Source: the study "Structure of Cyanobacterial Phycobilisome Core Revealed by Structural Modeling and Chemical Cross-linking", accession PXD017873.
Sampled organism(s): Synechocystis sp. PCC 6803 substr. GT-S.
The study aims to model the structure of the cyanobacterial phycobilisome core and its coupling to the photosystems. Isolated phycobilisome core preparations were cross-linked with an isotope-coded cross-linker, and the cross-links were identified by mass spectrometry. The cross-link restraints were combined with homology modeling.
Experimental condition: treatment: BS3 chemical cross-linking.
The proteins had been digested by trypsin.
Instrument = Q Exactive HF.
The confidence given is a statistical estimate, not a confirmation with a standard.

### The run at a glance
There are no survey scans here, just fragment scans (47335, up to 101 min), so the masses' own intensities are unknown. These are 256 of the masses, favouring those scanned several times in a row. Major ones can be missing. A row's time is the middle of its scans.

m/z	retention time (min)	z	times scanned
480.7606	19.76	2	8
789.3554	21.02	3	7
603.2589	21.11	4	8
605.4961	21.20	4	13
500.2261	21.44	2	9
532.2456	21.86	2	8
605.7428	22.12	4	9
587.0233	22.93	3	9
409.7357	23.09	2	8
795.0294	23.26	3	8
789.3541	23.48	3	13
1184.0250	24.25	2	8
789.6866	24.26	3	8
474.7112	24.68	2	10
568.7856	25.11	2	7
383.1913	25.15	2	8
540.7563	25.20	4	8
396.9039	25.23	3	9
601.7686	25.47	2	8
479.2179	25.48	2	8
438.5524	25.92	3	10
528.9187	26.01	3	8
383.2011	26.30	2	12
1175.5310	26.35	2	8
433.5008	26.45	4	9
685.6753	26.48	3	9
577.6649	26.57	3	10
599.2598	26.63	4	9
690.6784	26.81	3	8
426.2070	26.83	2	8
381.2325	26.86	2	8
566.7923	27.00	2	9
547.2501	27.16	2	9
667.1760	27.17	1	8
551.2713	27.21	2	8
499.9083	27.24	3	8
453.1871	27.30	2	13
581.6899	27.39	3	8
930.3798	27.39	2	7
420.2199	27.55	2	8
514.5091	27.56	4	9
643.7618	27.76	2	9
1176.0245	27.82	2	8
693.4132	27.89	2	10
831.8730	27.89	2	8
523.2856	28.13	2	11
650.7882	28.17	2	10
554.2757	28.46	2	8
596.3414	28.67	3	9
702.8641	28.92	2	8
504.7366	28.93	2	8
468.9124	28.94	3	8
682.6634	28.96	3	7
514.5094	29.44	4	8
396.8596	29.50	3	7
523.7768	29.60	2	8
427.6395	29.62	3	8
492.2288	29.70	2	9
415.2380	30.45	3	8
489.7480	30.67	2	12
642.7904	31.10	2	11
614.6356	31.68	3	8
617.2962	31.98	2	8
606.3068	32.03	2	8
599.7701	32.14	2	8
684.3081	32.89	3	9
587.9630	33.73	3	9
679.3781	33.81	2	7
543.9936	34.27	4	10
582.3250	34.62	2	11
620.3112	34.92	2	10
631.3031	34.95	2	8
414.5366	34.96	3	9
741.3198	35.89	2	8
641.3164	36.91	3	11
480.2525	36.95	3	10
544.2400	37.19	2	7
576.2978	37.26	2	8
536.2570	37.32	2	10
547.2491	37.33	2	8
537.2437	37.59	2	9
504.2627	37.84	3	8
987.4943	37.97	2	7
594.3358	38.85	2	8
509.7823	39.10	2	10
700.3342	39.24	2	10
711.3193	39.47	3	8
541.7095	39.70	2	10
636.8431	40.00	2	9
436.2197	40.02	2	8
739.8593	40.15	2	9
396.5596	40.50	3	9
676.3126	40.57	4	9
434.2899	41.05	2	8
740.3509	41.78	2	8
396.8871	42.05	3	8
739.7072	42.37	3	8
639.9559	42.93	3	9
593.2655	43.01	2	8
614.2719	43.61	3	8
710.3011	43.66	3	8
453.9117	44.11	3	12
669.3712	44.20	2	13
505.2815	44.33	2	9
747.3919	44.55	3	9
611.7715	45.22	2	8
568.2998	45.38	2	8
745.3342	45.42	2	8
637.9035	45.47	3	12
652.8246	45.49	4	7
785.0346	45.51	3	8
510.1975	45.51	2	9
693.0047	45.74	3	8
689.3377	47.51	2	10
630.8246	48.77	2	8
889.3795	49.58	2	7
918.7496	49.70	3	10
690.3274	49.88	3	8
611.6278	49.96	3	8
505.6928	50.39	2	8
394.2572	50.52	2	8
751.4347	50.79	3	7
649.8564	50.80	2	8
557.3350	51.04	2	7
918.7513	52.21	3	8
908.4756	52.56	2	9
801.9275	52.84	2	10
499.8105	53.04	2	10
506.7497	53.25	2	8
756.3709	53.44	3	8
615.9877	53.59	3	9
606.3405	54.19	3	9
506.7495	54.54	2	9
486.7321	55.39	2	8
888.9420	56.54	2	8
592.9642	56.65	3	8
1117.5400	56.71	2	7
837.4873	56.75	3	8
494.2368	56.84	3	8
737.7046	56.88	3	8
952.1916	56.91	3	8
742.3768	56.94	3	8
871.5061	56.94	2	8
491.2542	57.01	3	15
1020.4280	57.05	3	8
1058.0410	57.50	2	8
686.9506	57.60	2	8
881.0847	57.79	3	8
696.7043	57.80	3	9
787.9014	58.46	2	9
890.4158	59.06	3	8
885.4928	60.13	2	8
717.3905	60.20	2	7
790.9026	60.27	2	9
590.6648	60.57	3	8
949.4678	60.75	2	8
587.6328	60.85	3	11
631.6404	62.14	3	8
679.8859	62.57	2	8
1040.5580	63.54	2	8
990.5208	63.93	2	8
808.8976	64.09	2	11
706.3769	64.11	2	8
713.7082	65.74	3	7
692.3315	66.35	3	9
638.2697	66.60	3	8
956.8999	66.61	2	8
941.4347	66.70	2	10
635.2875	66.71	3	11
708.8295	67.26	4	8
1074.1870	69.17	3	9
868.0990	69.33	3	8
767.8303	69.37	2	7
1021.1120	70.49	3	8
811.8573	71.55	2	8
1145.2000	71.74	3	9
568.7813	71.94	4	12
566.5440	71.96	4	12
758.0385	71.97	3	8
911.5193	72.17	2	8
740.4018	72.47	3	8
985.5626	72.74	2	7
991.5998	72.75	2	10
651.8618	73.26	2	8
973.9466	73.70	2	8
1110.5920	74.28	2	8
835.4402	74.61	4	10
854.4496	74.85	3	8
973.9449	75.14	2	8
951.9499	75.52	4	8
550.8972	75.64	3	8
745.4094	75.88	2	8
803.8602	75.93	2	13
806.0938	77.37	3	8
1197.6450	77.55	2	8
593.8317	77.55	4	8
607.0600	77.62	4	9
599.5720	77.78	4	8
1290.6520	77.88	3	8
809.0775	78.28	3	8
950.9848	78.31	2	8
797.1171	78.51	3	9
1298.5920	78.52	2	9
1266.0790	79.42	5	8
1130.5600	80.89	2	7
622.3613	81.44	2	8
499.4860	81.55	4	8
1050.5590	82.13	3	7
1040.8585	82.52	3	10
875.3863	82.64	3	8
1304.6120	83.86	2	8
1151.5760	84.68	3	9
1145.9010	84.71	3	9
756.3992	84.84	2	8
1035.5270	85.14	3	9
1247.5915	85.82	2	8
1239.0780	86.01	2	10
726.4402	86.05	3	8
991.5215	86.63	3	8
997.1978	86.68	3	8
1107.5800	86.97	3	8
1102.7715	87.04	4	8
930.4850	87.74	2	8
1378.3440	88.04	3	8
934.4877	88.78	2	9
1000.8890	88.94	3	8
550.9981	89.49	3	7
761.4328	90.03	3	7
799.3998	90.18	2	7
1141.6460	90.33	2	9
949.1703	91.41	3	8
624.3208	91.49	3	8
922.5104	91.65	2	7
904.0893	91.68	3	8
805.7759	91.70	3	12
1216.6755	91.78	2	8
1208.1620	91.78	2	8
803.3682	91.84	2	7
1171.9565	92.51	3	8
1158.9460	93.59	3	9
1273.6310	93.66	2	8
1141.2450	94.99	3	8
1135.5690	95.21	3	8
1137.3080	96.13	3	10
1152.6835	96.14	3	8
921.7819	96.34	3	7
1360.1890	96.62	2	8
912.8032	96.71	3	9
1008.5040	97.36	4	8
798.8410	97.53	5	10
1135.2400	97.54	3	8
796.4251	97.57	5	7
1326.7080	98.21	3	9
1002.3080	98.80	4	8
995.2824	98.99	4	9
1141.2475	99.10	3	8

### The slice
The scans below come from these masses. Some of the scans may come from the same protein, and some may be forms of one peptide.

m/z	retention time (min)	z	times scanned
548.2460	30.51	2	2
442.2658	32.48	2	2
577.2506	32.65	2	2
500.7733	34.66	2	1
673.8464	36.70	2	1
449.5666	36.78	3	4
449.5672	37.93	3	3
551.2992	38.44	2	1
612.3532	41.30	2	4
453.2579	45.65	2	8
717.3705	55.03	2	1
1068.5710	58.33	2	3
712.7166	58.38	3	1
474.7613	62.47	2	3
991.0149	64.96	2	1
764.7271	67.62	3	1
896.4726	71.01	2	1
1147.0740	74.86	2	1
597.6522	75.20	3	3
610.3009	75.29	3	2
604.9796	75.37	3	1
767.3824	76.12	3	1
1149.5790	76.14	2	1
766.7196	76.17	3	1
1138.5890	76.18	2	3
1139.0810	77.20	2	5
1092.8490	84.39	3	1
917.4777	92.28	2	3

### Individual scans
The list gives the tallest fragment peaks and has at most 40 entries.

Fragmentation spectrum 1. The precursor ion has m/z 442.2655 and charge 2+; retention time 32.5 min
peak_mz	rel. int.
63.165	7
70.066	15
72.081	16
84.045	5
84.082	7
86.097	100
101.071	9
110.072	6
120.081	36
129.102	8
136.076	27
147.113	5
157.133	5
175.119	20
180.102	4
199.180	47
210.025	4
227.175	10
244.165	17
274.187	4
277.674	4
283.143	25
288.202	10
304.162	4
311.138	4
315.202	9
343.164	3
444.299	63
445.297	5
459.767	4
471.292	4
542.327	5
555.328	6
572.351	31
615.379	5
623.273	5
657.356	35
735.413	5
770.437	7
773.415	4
Labelled peaks: y1 (147.11) | y2 (244.17) | y3 (315.20) | y5 (471.29) | y6 (542.33) | y7 (657.36) | y8 (770.44) | b2 (227.18) | y1-H2O (129.10) | a2 (199.18) | imm P (70.07) | imm V (72.08) | imm K-NH3 (84.08) | imm L/I (86.10)
Putative peptide: LLDAGVAPK - near certain
Source protein: Photosystem I P700 chlorophyll a apoprotein A1 (psaA, P29254)

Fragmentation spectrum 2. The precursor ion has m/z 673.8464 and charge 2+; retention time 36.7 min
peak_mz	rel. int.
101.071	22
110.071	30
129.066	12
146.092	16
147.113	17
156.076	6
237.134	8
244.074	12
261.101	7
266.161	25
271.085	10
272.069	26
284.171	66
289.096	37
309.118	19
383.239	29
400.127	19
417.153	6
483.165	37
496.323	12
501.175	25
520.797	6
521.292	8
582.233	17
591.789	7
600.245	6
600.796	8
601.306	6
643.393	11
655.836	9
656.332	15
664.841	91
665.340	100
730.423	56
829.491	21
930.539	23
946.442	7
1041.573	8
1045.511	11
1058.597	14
Labelled peaks: y1 (147.11) | y2 (284.17) | y3 (383.24) | y4 (496.32) | y5 (643.39) | y6 (730.42) | y7 (829.49) | y8 (930.54) | y9 (1058.60) | b2 (289.10) | b3 (417.15) | b10²⁺ (600.80) | y2-H2O (266.16) | y9-NH3 (1041.57) | y9-H2O²⁺ (520.80) | y9-NH3²⁺ (521.29) | y10-NH3²⁺ (601.31) | b2-H2O (271.09) | b2-NH3 (272.07) | b3-NH3 (400.13) | b4-NH3 (501.18) | b5-NH3 (600.25) | b8-H2O (946.44) | b9-H2O (1045.51) | b10-H2O²⁺ (591.79) | a1 (101.07) | a2 (261.10) | precursor-H2O²⁺ (664.84) | precursor-NH3²⁺ (665.34) | int. VH (237.13) | imm H (110.07)
Putative peptide: QC[Carbamidomethyl]QTVSFIVHK - near certain
Source protein: Ribulose bisphosphate carboxylase small subunit (cbbS, P54206)

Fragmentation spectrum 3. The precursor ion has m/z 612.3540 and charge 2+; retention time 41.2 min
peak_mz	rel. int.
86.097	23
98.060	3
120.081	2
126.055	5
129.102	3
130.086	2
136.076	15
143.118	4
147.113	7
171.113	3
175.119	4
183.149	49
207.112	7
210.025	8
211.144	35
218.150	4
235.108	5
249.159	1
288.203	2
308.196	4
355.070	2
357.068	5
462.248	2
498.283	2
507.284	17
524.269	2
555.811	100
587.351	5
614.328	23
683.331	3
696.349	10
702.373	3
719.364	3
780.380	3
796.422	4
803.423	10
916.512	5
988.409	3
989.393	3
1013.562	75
Labelled peaks: y1 (147.11) | y2 (218.15) | y5 (587.35) | y6 (702.37) | y7 (803.42) | y8 (916.51) | y9 (1013.56) | y9²⁺ (507.28) | y10²⁺ (555.81) | b2 (211.14) | b3 (308.20) | y1-H2O (129.10) | y1-NH3 (130.09) | y9-H2O²⁺ (498.28) | a2 (183.15) | int. PPLTD (524.27) | int. PLTDQQ (683.33) | imm L/I (86.10)
Putative peptide: LPPLTDQQIAK - near certain
Source protein: Ribulose bisphosphate carboxylase small subunit (cbbS, P54206)

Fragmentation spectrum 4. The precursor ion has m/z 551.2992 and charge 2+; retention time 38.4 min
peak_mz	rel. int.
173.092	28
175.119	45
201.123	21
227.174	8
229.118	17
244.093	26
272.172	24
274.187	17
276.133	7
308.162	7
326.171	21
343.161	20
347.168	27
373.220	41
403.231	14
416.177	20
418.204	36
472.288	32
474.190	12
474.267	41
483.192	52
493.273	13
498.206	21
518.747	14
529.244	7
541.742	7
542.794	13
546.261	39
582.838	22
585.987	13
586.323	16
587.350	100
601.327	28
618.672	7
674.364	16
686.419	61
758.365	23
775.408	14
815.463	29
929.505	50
Labelled peaks: y1 (175.12) | y2 (274.19) | y3 (403.23) | y4 (474.27) | y5 (587.35) | y6 (686.42) | y7 (815.46) | y8 (929.51) | b2 (173.09) | b4 (416.18) | int. EV-CO (201.12) | int. EV (229.12) | int. NE (244.09) | int. NEV (343.16)
Putative peptide: TANEVLAEVR - near certain
Source protein: Ribulose bisphosphate carboxylase small subunit (cbbS, P54206)

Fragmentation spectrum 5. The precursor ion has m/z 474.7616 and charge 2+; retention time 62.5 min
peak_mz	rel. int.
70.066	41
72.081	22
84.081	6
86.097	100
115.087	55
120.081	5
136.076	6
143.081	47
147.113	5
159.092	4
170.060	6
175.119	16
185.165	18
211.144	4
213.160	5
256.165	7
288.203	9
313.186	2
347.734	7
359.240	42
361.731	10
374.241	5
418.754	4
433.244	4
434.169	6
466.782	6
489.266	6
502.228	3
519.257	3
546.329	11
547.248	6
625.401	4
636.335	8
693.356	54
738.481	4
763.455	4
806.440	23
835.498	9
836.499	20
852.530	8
Labelled peaks: y1 (147.11) | y3 (374.24) | y4 (489.27) | y5 (636.34) | y6 (693.36) | y7 (806.44) | b1 (143.08) | b2 (256.17) | b3 (313.19) | a1 (115.09) | int. GFDN (434.17) | imm V (72.08) | imm K-NH3 (84.08) | imm L/I (86.10) | imm F (120.08)
Putative peptide: [Carbamyl]-VIGFDNIK - very likely
Source protein: Ribulose bisphosphate carboxylase small subunit (cbbS, P54206)

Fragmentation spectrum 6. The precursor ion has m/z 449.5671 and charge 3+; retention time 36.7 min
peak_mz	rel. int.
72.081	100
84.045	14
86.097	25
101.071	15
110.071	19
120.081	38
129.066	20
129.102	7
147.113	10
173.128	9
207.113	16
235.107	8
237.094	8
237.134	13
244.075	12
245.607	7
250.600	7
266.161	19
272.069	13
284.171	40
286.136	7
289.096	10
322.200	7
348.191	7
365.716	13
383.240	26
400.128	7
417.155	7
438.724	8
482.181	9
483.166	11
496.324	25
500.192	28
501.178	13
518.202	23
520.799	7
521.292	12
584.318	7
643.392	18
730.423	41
The same neutral mass as scan 2, at another charge and at about the same time. Shared peaks include that scan's b2, b3, y1, y2, y3, y4, y5 and y6.
Labelled peaks: y1 (147.11) | y2 (284.17) | y3 (383.24) | y4 (496.32) | y5 (643.39) | y5²⁺ (322.20) | y6 (730.42) | y6²⁺ (365.72) | b2 (289.10) | b3 (417.16) | b4 (518.20) | y1-H2O (129.10) | y2-H2O (266.16) | y9-H2O²⁺ (520.80) | y9-NH3²⁺ (521.29) | b2-NH3 (272.07) | b3-NH3 (400.13) | b4-H2O (500.19) | b4-NH3 (501.18) | a1 (101.07) | int. SF-CO (207.11) | int. SF (235.11) | int. VH (237.13) | int. SFI (348.19) | imm V (72.08) | imm Q-NH3 (84.05) | imm L/I (86.10) | imm H (110.07) | imm F (120.08)
Putative peptide: QC[Carbamidomethyl]QTVSFIVHK - near certain
Source protein: Ribulose bisphosphate carboxylase small subunit (cbbS, P54206)

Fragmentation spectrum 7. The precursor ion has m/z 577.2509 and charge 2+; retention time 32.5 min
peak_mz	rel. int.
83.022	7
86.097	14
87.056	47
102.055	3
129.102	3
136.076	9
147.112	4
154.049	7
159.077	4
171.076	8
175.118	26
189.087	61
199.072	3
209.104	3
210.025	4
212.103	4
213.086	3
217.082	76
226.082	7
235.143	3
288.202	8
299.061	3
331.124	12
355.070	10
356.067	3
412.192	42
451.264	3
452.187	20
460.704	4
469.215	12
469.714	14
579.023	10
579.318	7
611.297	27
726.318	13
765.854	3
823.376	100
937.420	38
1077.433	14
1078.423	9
Labelled peaks: y1 (175.12) | y2 (288.20) | y3 (451.26) | y4 (611.30) | y5 (726.32) | y6 (823.38) | y6²⁺ (412.19) | y7 (937.42) | y7²⁺ (469.22) | b2 (217.08) | b3 (331.12) | y7-NH3²⁺ (460.70) | b2-H2O (199.07) | a2 (189.09) | int. NP (212.10) | int. PN[Deamidated] (213.09) | imm L/I (86.10) | imm N (87.06) | imm E (102.06) | imm Y (136.08) | y7²⁺ 13C (469.71)
Putative peptide: SENPN[Deamidated]C[Carbamidomethyl]YIR - near certain
Source protein: Ribulose bisphosphate carboxylase small subunit (cbbS, P54206)

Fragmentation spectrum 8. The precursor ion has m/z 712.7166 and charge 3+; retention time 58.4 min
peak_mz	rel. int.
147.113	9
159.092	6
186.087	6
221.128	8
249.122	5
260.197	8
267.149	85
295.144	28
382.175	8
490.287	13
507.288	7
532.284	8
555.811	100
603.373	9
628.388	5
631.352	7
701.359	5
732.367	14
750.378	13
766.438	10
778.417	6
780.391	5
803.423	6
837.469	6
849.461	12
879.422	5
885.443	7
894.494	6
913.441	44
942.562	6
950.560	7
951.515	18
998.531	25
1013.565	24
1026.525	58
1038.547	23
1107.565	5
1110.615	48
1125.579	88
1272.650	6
Against scan 3, this peptide measures about 912.43 Da heavier. The peaks in common include scan 3's y1, y7, y9, y9²⁺ and y10²⁺.
Labelled peaks: y1 (147.11) | y7 (803.42) | y9 (1013.57) | y9²⁺ (507.29) | y10 (1110.62) | y10²⁺ (555.81) | b6 (750.38) | b7 (913.44) | b8 (1026.53) | b6-H2O (732.37) | a7 (885.44) | a8 (998.53)
Putative peptide: RYETLSYLPPLTDQQIAK - very likely
Source protein: Ribulose bisphosphate carboxylase small subunit (cbbS, P54206)

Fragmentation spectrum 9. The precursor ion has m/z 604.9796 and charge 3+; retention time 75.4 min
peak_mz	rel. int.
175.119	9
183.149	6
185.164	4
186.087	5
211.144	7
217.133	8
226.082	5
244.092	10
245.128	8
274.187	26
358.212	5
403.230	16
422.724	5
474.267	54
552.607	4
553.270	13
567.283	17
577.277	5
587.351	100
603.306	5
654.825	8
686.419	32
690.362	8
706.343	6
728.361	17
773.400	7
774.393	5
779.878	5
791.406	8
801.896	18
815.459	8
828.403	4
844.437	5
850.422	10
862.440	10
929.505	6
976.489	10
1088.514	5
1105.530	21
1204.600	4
Against scan 4, the neutral mass is about 711.33 Da heavier. Shared peaks include that scan's y1, y2, y3, y4, y5 and y6.
Labelled peaks: y1 (175.12) | y2 (274.19) | y3 (403.23) | y4 (474.27) | y5 (587.35) | y6 (686.42) | y13²⁺ (654.83) | y14²⁺ (728.36) | y15²⁺ (801.90) | y16²⁺ (850.42) | y16³⁺ (567.28) | b2 (211.14) | b3 (358.21) | b7 (690.36) | b8 (791.41) | b9 (862.44) | b10 (976.49) | b8-H2O (773.40) | b9-H2O (844.44) | a2 (183.15) | int. AN (186.09) | int. PF-CO (217.13) | int. PF (245.13) | int. PFFGGA (577.28)
Putative peptide: LPFFGGATANEVLAEVR, carrying a sodium ion in place of a proton (+21.982 Da) at an undetermined site - very likely
Source protein: Ribulose bisphosphate carboxylase small subunit (cbbS, P54206)

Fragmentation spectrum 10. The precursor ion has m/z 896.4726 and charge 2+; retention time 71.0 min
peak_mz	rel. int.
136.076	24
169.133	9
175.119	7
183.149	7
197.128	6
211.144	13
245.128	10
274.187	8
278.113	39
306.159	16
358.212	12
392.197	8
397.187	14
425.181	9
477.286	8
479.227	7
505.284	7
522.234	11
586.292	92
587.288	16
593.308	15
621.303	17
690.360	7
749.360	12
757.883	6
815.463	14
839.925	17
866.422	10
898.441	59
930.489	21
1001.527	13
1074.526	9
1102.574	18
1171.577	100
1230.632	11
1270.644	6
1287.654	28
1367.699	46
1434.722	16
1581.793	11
Compared with scan 9, the neutral mass is about 20.99 Da lighter. Shared peaks include that scan's b2, b3, b7, y1 and y2. Moved by the same mass, divided by the ion's charge: that scan's y16²⁺ to 839.93.
Labelled peaks: y1 (175.12) | y2 (274.19) | y7 (815.46) | y8 (930.49) | y9 (1001.53) | y10 (1102.57) | y12 (1230.63) | y13 (1287.65) | y14 (1434.72) | y15 (1581.79) | y16²⁺ (839.93) | b2 (211.14) | b3 (358.21) | b4 (505.28) | b7 (690.36) | a2 (183.15) | a4 (477.29) | int. PFF (392.20)
Putative peptide: LPFFGGATAN[Deamidated]EVLAEVR - very likely
Source protein: Ribulose bisphosphate carboxylase small subunit (cbbS, P54206)

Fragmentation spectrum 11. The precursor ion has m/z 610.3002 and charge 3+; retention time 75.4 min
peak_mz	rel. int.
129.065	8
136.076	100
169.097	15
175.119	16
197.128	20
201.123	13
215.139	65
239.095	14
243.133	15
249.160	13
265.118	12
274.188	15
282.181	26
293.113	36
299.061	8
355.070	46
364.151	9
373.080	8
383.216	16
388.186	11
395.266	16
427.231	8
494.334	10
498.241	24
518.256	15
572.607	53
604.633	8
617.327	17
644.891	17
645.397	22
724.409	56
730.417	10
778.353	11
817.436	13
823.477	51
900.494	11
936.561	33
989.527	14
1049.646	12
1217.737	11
Labelled peaks: nothing assigned
Putative peptide: no confident match

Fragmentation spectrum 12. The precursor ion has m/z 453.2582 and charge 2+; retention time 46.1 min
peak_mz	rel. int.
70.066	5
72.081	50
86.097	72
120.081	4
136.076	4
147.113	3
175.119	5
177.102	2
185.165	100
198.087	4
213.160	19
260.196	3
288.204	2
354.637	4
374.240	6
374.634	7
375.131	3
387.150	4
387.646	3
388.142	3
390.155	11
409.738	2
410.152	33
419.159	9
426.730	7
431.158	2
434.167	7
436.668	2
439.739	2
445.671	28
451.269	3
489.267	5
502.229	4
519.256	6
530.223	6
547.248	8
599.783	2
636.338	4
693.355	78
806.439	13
Relative to scan 5, the neutral mass is about 43.01 Da lighter. Shared peaks include scan 5's y1, y3, y4, y5, y6 and y7. Moved by the same mass: scan 5's b2 to 213.16.
Labelled peaks: y1 (147.11) | y2 (260.20) | y3 (374.24) | y4 (489.27) | y5 (636.34) | y6 (693.36) | y7 (806.44) | b2 (213.16) | a2 (185.17) | int. GFDN (434.17) | imm V (72.08) | imm L/I (86.10) | imm F (120.08)
Putative peptide: VIGFDNIK - near certain
Source protein: Ribulose bisphosphate carboxylase small subunit (cbbS, P54206)

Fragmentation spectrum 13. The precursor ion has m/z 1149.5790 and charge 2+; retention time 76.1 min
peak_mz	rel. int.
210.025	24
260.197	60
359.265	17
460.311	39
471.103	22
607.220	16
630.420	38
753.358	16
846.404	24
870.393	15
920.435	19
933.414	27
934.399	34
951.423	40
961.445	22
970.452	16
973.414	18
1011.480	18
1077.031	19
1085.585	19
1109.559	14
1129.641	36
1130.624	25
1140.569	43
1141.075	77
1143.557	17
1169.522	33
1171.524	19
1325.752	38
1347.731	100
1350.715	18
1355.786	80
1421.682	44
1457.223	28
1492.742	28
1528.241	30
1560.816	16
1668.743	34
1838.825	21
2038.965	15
Labelled peaks: nothing assigned
Putative peptide: none found

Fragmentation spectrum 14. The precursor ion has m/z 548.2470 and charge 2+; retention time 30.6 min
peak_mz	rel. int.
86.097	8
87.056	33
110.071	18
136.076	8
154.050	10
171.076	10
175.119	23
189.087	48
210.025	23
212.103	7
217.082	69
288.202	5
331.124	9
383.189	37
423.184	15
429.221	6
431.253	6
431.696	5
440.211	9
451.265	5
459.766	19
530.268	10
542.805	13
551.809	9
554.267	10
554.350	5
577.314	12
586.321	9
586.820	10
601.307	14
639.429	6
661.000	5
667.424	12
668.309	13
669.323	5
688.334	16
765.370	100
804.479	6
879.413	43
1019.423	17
Compared with scan 7, the neutral mass is about 58.01 Da lighter. The peaks in common include scan 7's b2, b3, y1, y2 and y3. Moved by the same mass, divided by the ion's charge: that scan's y6 to 765.37, y6²⁺ to 383.19, y7 to 879.41, y7²⁺ to 440.21.
Labelled peaks: y1 (175.12) | y2 (288.20) | y3 (451.27) | y6 (765.37) | y6²⁺ (383.19) | y7 (879.41) | y7²⁺ (440.21) | b2 (217.08) | b3 (331.12) | y7-NH3²⁺ (431.70) | a2 (189.09) | int. NP (212.10) | imm L/I (86.10) | imm N (87.06) | imm Y (136.08)
Putative peptide: SENPNCYIR - near certain
Source protein: Ribulose bisphosphate carboxylase small subunit (cbbS, P54206)

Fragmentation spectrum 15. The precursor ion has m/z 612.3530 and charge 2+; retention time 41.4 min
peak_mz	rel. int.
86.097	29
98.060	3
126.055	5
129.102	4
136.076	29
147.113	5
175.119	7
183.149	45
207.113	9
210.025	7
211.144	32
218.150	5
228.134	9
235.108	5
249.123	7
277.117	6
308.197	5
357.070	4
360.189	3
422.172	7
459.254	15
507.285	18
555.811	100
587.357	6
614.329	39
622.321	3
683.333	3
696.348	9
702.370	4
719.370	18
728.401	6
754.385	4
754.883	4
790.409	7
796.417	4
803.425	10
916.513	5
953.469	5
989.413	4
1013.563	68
The same precursor as scan 3 and at about the same time. Recurring here: that scan's y1, y2, y5, y7, y8, y9, y9²⁺ and y10²⁺.
Labelled peaks: y1 (147.11) | y2 (218.15) | y5 (587.36) | y7 (803.43) | y8 (916.51) | y9 (1013.56) | y9²⁺ (507.29) | y10²⁺ (555.81) | b2 (211.14) | b3 (308.20) | y1-H2O (129.10) | a2 (183.15) | int. PLTDQQ (683.33) | imm L/I (86.10)
Putative peptide: LPPLTDQQIAK - near certain
Source protein: Ribulose bisphosphate carboxylase small subunit (cbbS, P54206)

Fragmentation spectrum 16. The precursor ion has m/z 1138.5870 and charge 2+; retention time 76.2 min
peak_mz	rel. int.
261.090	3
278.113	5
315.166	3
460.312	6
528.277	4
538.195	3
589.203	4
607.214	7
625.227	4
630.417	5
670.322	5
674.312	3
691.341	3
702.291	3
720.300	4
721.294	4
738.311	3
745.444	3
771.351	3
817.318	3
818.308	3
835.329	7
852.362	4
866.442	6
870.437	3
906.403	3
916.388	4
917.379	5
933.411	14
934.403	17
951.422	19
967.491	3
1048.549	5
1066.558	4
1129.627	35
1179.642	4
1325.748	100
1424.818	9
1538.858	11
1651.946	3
Labelled peaks: y4 (460.31) | y6 (630.42) | y7 (745.44) | y11 (1129.63) | y13 (1325.75) | y14 (1424.82) | y15 (1538.86) | y16 (1651.95) | b2 (261.09) | b4 (538.20) | b5 (625.23) | b6 (738.31) | b8 (951.42) | b5-H2O (607.21) | b6-H2O (720.30) | b7-NH3 (835.33) | b8-H2O (933.41) | b8-NH3 (934.40) | int. YN (278.11) | int. NSL (315.17)
Putative peptide: EMYNSLNVPVPGMVDAVTVLK - near certain
Source protein: Allophycocyanin subunit alpha-B (apcD, P72870)

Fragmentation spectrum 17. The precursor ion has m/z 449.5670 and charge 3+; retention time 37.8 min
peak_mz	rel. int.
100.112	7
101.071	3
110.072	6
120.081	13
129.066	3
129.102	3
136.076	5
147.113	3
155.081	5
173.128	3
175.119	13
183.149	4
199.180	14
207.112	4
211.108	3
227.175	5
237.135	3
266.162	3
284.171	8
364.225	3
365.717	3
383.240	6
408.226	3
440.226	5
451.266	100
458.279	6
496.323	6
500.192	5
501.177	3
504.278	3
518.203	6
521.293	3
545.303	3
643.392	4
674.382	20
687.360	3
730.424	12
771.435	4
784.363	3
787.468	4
The same precursor as scan 6. Recurring here: that scan's b4, y1, y2, y3, y4, y5, y6 and y6²⁺.
Labelled peaks: y1 (147.11) | y2 (284.17) | y3 (383.24) | y4 (496.32) | y5 (643.39) | y6 (730.42) | y6²⁺ (365.72) | b4 (518.20) | y1-H2O (129.10) | y2-H2O (266.16) | y9-NH3²⁺ (521.29) | b4-H2O (500.19) | b4-NH3 (501.18) | a1 (101.07) | imm H (110.07) | imm F (120.08)
Putative peptide: QC[Carbamidomethyl]QTVSFIVHK - near certain
Source protein: Ribulose bisphosphate carboxylase small subunit (cbbS, P54206)

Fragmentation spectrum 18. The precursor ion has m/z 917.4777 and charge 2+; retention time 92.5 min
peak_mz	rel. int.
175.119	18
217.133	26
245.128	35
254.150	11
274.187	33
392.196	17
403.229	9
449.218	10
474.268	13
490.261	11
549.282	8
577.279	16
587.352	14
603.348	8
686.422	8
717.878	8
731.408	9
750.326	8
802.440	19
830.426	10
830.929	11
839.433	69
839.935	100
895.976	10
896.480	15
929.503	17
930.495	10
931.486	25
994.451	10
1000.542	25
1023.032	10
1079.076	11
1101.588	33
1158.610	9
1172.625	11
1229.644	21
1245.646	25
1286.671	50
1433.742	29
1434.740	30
Compared with scan 9, this peptide measures about 21.02 Da heavier. Recurring here: scan 9's y1, y2, y3, y4, y5 and y6.
Labelled peaks: y1 (175.12) | y2 (274.19) | y3 (403.23) | y4 (474.27) | y5 (587.35) | y6 (686.42) | y8 (929.50) | y9 (1000.54) | y10 (1101.59) | y11 (1172.63) | y12 (1229.64) | y13 (1286.67) | y14 (1433.74) | y16²⁺ (839.43) | b2 (254.15) | y16-H2O²⁺ (830.43) | int. PF-CO (217.13) | int. PF (245.13) | int. PFF (392.20) | int. PFFG (449.22) | int. PFFGGA (577.28) | y16-H2O²⁺ 13C (830.93) | y16²⁺ 13C (839.94) | y14 13C (1434.74)
Putative peptide: [Carbamyl]-LPFFGGATANEVLAEVR - very likely
Source protein: Ribulose bisphosphate carboxylase small subunit (cbbS, P54206)

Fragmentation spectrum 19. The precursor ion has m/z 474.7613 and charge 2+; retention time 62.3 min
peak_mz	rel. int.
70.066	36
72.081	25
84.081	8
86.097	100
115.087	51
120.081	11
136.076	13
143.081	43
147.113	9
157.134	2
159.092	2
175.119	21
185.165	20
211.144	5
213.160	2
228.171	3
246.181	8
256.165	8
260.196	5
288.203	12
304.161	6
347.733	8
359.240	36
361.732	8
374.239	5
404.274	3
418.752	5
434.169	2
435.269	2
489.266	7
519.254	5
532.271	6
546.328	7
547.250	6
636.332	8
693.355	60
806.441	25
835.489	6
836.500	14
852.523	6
Same precursor as scan 5 and at about the same time. Shared peaks include scan 5's b1, b2, y1, y3, y4, y5, y6 and y7.
Labelled peaks: y1 (147.11) | y2 (260.20) | y3 (374.24) | y4 (489.27) | y5 (636.33) | y6 (693.36) | y7 (806.44) | b1 (143.08) | b2 (256.17) | a1 (115.09) | a2 (228.17) | int. GFDN (434.17) | imm V (72.08) | imm K-NH3 (84.08) | imm L/I (86.10) | imm F (120.08)
Putative peptide: [Carbamyl]-VIGFDNIK - very likely
Source protein: Ribulose bisphosphate carboxylase small subunit (cbbS, P54206)

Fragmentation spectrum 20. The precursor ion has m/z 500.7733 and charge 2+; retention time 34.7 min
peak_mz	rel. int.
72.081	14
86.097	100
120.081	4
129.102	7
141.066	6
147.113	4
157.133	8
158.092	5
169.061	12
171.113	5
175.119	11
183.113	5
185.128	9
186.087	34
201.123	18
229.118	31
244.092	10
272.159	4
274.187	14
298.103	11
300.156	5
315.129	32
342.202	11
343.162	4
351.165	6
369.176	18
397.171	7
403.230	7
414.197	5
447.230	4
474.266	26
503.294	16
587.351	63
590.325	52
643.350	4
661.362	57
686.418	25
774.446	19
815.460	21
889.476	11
Compared with scan 4, this peptide measures about 101.05 Da lighter. The peaks in common include that scan's y1, y2, y3, y4, y5, y6 and y7. Shifted by that mass: scan 4's b4 to 315.13 (b3 here).
Labelled peaks: y1 (175.12) | y2 (274.19) | y3 (403.23) | y4 (474.27) | y5 (587.35) | y6 (686.42) | y7 (815.46) | b2 (186.09) | b3 (315.13) | b4 (414.20) | b2-NH3 (169.06) | b3-NH3 (298.10) | b4-NH3 (397.17) | a2 (158.09) | int. LA-CO (157.13) | int. LA (185.13) | int. EV-CO (201.12) | int. EV (229.12) | int. NE (244.09) | int. AEV (300.16) | int. EVL (342.20) | int. NEV (343.16) | imm V (72.08) | imm L/I (86.10)
Putative peptide: ANEVLAEVR - near certain
Source protein: Ribulose bisphosphate carboxylase small subunit (cbbS, P54206)

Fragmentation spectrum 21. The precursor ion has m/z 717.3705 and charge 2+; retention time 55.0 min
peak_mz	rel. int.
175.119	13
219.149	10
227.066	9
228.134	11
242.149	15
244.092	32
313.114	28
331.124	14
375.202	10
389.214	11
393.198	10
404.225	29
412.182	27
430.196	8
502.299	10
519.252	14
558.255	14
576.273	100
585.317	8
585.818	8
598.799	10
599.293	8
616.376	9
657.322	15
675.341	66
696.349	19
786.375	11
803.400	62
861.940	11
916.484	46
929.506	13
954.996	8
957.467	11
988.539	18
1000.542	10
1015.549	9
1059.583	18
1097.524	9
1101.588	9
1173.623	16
Compared with scan 18, this peptide measures about 400.21 Da lighter. Shared peaks include that scan's y1, y8, y9 and y10.
Labelled peaks: y1 (175.12) | y8 (929.51) | y9 (1000.54) | y10 (1101.59)
Putative peptide: FGGATANEVLAEVR - very likely
Source protein: Ribulose bisphosphate carboxylase small subunit (cbbS, P54206)

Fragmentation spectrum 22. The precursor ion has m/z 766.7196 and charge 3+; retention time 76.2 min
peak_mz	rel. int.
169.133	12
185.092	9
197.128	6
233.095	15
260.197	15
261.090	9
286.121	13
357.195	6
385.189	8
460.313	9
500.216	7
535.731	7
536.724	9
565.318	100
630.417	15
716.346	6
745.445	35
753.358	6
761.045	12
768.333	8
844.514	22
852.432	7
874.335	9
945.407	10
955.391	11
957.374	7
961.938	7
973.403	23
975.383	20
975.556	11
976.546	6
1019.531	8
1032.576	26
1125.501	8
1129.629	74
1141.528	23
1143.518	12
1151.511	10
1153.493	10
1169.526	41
Labelled peaks: nothing assigned
Putative peptide: no reliable match

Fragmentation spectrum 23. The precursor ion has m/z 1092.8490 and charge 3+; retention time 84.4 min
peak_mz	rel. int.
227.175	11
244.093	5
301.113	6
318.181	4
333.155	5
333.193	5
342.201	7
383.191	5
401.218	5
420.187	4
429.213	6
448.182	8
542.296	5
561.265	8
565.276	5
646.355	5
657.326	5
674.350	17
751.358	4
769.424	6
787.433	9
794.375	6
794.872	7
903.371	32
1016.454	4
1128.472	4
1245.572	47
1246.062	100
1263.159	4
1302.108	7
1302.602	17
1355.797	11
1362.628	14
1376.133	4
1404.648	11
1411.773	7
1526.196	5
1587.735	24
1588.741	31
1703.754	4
Labelled peaks: y2 (333.19) | y4 (565.28) | y5 (751.36) | y10 (1362.63) | y12 (1587.74) | y12²⁺ (794.38) | y21²⁺ (1302.11) | b2 (227.18) | b3 (342.20) | b6 (674.35) | b7 (787.43) | b6-NH3 (657.33) | b7-H2O (769.42) | a6 (646.36) | int. DQG (301.11) | int. GFI (318.18) | int. QGF (333.16) | int. PGVE (383.19) | int. DQGF (448.18) | y12²⁺ 13C (794.87) | y21²⁺ 13C (1302.60) | y12 13C (1588.74)
Putative peptide: LLDQGFIPGVEFEEDPQPETHFWTMWK - very likely
Source protein: Ribulose bisphosphate carboxylase small subunit (cbbS, P54206)

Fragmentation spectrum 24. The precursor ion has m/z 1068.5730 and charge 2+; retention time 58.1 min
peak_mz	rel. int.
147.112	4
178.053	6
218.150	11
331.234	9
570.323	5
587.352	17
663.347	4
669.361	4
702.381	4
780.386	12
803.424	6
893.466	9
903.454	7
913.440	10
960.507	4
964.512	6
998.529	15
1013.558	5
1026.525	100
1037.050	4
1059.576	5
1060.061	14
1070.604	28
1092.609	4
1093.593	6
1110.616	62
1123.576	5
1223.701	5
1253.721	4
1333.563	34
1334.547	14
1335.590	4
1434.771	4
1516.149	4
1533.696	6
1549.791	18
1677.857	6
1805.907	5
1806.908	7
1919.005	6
The same neutral mass as scan 8, at another charge and at about the same time. Recurring here: that scan's b7, b8, y1, y7, y9 and y10.
Labelled peaks: y1 (147.11) | y2 (218.15) | y3 (331.23) | y5 (587.35) | y6 (702.38) | y7 (803.42) | y9 (1013.56) | y10 (1110.62) | y11 (1223.70) | b5 (663.35) | b7 (913.44) | b8 (1026.53) | b9 (1123.58) | b12 (1434.77) | b13 (1549.79) | b14 (1677.86) | b15 (1805.91) | b15²⁺ (903.45) | b16 (1919.01) | y5-NH3 (570.32) | y10-H2O (1092.61) | y10-NH3 (1093.59) | a8 (998.53) | precursor-H2O²⁺ (1059.58) | precursor-NH3²⁺ (1060.06) | b15 13C (1806.91)
Putative peptide: RYETLSYLPPLTDQQIAK - near certain
Source protein: Ribulose bisphosphate carboxylase small subunit (cbbS, P54206)

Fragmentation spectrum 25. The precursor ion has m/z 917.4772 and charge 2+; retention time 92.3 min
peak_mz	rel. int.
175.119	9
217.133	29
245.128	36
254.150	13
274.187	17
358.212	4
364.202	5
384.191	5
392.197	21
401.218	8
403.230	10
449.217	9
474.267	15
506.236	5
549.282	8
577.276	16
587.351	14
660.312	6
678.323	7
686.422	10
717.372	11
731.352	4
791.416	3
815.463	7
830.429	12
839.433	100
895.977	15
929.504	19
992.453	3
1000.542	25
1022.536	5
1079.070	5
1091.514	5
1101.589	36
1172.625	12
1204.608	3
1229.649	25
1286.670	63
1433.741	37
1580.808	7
Same precursor as scan 18 and at about the same time. The peaks in common include that scan's y8, y9, y10, y11, y12, y13, y14 and y16²⁺.
Labelled peaks: y1 (175.12) | y2 (274.19) | y3 (403.23) | y4 (474.27) | y5 (587.35) | y6 (686.42) | y7 (815.46) | y8 (929.50) | y9 (1000.54) | y10 (1101.59) | y11 (1172.63) | y12 (1229.65) | y13 (1286.67) | y14 (1433.74) | y14²⁺ (717.37) | y15 (1580.81) | y16²⁺ (839.43) | b2 (254.15) | b3 (401.22) | y16-H2O²⁺ (830.43) | int. PF-CO (217.13) | int. PF (245.13) | int. PFF (392.20) | int. PFFG (449.22) | int. PFFGG (506.24) | int. PFFGGA (577.28)
Putative peptide: [Carbamyl]-LPFFGGATANEVLAEVR - likely
Source protein: Ribulose bisphosphate carboxylase small subunit (cbbS, P54206), if the peptide is right

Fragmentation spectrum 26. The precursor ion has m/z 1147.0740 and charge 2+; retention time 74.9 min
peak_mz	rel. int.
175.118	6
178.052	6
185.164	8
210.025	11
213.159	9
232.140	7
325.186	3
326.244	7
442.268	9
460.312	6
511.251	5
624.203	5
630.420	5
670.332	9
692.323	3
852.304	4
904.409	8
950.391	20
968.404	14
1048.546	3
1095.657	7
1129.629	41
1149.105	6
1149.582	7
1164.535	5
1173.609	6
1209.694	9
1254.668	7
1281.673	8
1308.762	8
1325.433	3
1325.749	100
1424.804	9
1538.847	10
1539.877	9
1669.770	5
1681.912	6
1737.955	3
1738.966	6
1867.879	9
Relative to scan 16, this peptide measures about 16.97 Da heavier. Recurring here: scan 16's y4, y6, y11, y13, y14 and y15. Moved by the same mass: scan 16's b8 to 968.40.
Labelled peaks: y4 (460.31) | y6 (630.42) | y11 (1129.63) | y13 (1325.75) | y14 (1424.80) | y15 (1538.85) | y17 (1738.97) | b8 (968.40) | b10 (1164.54) | b5-H2O (624.20) | b7-NH3 (852.30) | b8-CH4SO (904.41) | b8-H2O (950.39) | int. VL-CO (185.16) | int. VL (213.16)
Putative peptide: EM[Oxidation]YN[Deamidated]SLNVPVPGMVDAVTVLK - very likely
Source protein: Allophycocyanin subunit alpha-B (apcD, P72870)

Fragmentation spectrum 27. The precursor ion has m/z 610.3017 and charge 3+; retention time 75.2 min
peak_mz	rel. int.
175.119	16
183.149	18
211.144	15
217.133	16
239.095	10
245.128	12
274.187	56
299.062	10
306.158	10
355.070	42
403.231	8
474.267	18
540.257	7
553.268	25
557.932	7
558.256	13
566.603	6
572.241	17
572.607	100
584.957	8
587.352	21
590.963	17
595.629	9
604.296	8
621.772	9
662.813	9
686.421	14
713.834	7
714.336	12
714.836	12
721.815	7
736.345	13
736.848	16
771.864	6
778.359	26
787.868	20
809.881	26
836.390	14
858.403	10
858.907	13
Relative to scan 18, the neutral mass is about 5.06 Da lighter. Recurring here: scan 18's y1, y2, y3, y4, y5 and y6.
Labelled peaks: y1 (175.12) | y2 (274.19) | y3 (403.23) | y4 (474.27) | y5 (587.35) | y6 (686.42) | y13²⁺ (662.81) | y14²⁺ (736.35) | y15²⁺ (809.88) | y15³⁺ (540.26) | y16²⁺ (858.40) | y16³⁺ (572.61) | b2 (211.14) | y7-NH3 (836.39) | a2 (183.15) | precursor-H2O³⁺ (604.30) | y14²⁺ 13C (736.85) | y16²⁺ 13C (858.91)
Putative peptide: LPFFGGATANEVLAEVR + a calcium ion in place of two protons (+37.947 Da) (site open) - very likely
Source protein: Ribulose bisphosphate carboxylase small subunit (cbbS, P54206)

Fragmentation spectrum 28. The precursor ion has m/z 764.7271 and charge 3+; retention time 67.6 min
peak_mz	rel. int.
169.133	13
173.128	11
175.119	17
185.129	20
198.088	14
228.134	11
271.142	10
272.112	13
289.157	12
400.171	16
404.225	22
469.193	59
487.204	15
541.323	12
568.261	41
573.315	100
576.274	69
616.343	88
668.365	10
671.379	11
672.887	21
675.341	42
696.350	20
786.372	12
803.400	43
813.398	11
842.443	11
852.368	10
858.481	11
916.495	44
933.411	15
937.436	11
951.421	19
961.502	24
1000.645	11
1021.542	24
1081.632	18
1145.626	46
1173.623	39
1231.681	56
Labelled peaks: y11 (1145.63) | y11²⁺ (573.32) | y13²⁺ (671.38) | b7 (852.37) | b8 (951.42) | y11-CH4SO (1081.63) | b8-H2O (933.41)
Putative peptide: EMYNSLNVPVPGM[Oxidation]VDAVTVLK - toss-up
Source protein: Allophycocyanin subunit alpha-B (apcD, P72870), if the peptide is right

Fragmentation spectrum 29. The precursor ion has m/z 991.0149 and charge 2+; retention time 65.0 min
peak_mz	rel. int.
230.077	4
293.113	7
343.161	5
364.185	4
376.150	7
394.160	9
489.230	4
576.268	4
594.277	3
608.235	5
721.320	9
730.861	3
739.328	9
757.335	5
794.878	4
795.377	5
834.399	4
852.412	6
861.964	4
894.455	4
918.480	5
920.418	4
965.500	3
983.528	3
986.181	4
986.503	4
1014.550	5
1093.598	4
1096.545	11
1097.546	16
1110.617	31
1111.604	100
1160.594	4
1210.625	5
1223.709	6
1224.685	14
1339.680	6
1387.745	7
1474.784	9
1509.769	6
Labelled peaks: y9 (1014.55) | y10 (1111.60) | y11 (1224.69) | y12 (1387.75) | y13 (1474.78) | b2 (293.11) | b3 (394.16) | b5 (594.28) | b6 (757.34) | y10-H2O (1093.60) | b3-H2O (376.15) | b4-H2O (489.23) | b5-H2O (576.27) | b6-H2O (739.33) | b7-H2O (852.41) | int. LSY (364.19)
Putative peptide: YETLSYLPPLTDQ[Deamidated]QIAK - toss-up or YETLSYLPPLTDQQ[Deamidated]IAK - toss-up
Localization is not certain.
Source protein: Ribulose bisphosphate carboxylase small subunit (cbbS, P54206)

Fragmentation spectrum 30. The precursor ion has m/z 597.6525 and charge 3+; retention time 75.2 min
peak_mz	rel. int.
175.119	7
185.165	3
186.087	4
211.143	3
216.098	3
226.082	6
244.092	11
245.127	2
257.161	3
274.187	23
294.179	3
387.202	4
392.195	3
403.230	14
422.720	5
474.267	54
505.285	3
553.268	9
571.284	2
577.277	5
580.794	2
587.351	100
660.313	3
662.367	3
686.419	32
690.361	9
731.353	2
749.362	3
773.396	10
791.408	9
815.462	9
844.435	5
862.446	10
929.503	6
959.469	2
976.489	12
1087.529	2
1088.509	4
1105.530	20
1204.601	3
Relative to scan 10, the neutral mass is about 0.99 Da lighter. The peaks in common include that scan's b2, b4, b7, y1, y2 and y7. Shifted by that mass: scan 10's y8 to 929.50.
Labelled peaks: y1 (175.12) | y2 (274.19) | y3 (403.23) | y4 (474.27) | y5 (587.35) | y5²⁺ (294.18) | y6 (686.42) | y7 (815.46) | y8 (929.50) | b2 (211.14) | b4 (505.29) | b7 (690.36) | b8 (791.41) | b9 (862.45) | b10 (976.49) | b11 (1105.53) | b12 (1204.60) | y2-NH3 (257.16) | b8-H2O (773.40) | b9-H2O (844.44) | b10-NH3 (959.47) | b11-H2O (1087.53) | b11-NH3 (1088.51) | a7 (662.37) | int. AN (186.09) | int. NE-CO (216.10) | int. NE-H2O (226.08) | int. NE (244.09) | int. PF (245.13) | int. PFF (392.20) | int. PFFGGA (577.28)
Putative peptide: LPFFGGATANEVLAEVR - near certain
Source protein: Ribulose bisphosphate carboxylase small subunit (cbbS, P54206)

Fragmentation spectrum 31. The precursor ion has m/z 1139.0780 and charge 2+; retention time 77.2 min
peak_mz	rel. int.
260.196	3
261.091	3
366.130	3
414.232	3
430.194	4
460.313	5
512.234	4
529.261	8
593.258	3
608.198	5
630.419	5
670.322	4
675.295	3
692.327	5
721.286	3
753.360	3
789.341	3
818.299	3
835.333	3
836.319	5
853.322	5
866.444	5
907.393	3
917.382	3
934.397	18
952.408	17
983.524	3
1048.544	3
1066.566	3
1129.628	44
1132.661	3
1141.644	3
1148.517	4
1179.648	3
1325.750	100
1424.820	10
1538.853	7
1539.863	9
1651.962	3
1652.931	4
Against scan 16, this peptide measures about 0.98 Da heavier. The peaks in common include that scan's b2, y4, y6, y11, y13, y14 and y15. Moved by the same mass: scan 16's b8 to 952.41.
Labelled peaks: y2 (260.20) | y4 (460.31) | y6 (630.42) | y11 (1129.63) | y13 (1325.75) | y14 (1424.82) | y15 (1538.85) | b2 (261.09) | b8 (952.41) | b5-H2O (608.20) | b6-H2O (721.29) | b7-H2O (835.33) | b7-NH3 (836.32) | b8-H2O (934.40) | int. YN[Deamidated]S (366.13) | int. SLNV (414.23) | int. N[Deamidated]SLN (430.19) | y15 13C (1539.86)
Putative peptide: EMYN[Deamidated]SLNVPVPGMVDAVTVLK - likely or EMYNSLN[Deamidated]VPVPGMVDAVTVLK - long shot
Localization is not certain.
Source protein: Allophycocyanin subunit alpha-B (apcD, P72870)

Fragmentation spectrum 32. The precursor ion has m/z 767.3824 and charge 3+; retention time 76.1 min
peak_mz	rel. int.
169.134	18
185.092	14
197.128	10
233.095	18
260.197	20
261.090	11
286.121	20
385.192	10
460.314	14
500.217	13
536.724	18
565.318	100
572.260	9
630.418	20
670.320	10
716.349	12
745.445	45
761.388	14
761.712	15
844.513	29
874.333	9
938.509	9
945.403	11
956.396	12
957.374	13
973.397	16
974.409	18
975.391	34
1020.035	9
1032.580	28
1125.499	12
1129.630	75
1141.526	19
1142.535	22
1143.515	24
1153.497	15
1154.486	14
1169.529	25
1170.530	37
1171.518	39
Labelled peaks: y2 (260.20) | y4 (460.31) | y6 (630.42) | y7 (745.45) | y8 (844.51) | y10 (1032.58) | y11 (1129.63) | y11²⁺ (565.32) | b8 (975.39) | b8-H2O (957.37) | b10-H2O (1153.50) | b10-NH3 (1154.49) | precursor-NH3³⁺ (761.71) | int. VP-CO (169.13) | int. VP (197.13) | int. PGM (286.12) | int. VPGM (385.19) | int. PGMVD (500.22)
Putative peptide: EMYNSLNVPVPGMVDAVTVLK and an aluminium ion in place of three protons (+23.958 Da), position not fixed by the fragments - toss-up
Source protein: Allophycocyanin subunit alpha-B (apcD, P72870), if the peptide is right

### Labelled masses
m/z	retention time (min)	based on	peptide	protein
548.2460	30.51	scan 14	SENPNCYIR	cbbS
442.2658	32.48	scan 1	LLDAGVAPK	psaA
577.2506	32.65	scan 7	SENPN[Deamidated]C[Carbamidomethyl]YIR	cbbS
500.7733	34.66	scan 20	ANEVLAEVR	cbbS
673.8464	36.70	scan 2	QC[Carbamidomethyl]QTVSFIVHK	cbbS
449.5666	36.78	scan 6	QC[Carbamidomethyl]QTVSFIVHK	cbbS
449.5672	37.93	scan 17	QC[Carbamidomethyl]QTVSFIVHK	cbbS
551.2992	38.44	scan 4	TANEVLAEVR	cbbS
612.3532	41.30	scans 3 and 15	LPPLTDQQIAK	cbbS
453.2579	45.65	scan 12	VIGFDNIK	cbbS
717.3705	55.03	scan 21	FGGATANEVLAEVR	cbbS
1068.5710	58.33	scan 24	RYETLSYLPPLTDQQIAK	cbbS
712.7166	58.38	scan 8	RYETLSYLPPLTDQQIAK	cbbS
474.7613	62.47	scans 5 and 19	[Carbamyl]-VIGFDNIK	cbbS
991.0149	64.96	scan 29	YETLSYLPPLTDQ[Deamidated]QIAK (site uncertain)	cbbS
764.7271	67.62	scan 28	EMYNSLNVPVPGM[Oxidation]VDAVTVLK (uncertain)	apcD, if the peptide is right
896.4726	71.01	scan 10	LPFFGGATAN[Deamidated]EVLAEVR	cbbS
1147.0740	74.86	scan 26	EM[Oxidation]YN[Deamidated]SLNVPVPGMVDAVTVLK	apcD
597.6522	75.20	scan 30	LPFFGGATANEVLAEVR	cbbS
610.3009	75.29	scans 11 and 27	LPFFGGATANEVLAEVR with a calcium ion in place of two protons (+37.947 Da) (unlocalised)	cbbS
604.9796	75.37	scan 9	LPFFGGATANEVLAEVR with a sodium ion in place of a proton (+21.982 Da) (unlocalised)	cbbS
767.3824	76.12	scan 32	EMYNSLNVPVPGMVDAVTVLK, carrying an aluminium ion in place of three protons (+23.958 Da) at an undetermined site (only a guess)	apcD, if the peptide is right
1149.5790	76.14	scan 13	no label	-
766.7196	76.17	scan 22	no label	-
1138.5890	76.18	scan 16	EMYNSLNVPVPGMVDAVTVLK	apcD
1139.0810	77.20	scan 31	EMYN[Deamidated]SLNVPVPGMVDAVTVLK (site uncertain)	apcD
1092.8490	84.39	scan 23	LLDQGFIPGVEFEEDPQPETHFWTMWK	cbbS
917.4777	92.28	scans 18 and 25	[Carbamyl]-LPFFGGATANEVLAEVR	cbbS

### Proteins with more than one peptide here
- Scans 2, 3, 4, 5, 6, 7, 8, 9, 10, 12, 14, 15, 17, 18, 19, 20, 21, 23, 24, 27, 29 and 30: 11 peptides of Ribulose bisphosphate carboxylase small subunit (cbbS, P54206). These scans cover residues 9-26, 31-74 and 78-105 of its 113 residues. Scan 25 may belong here too.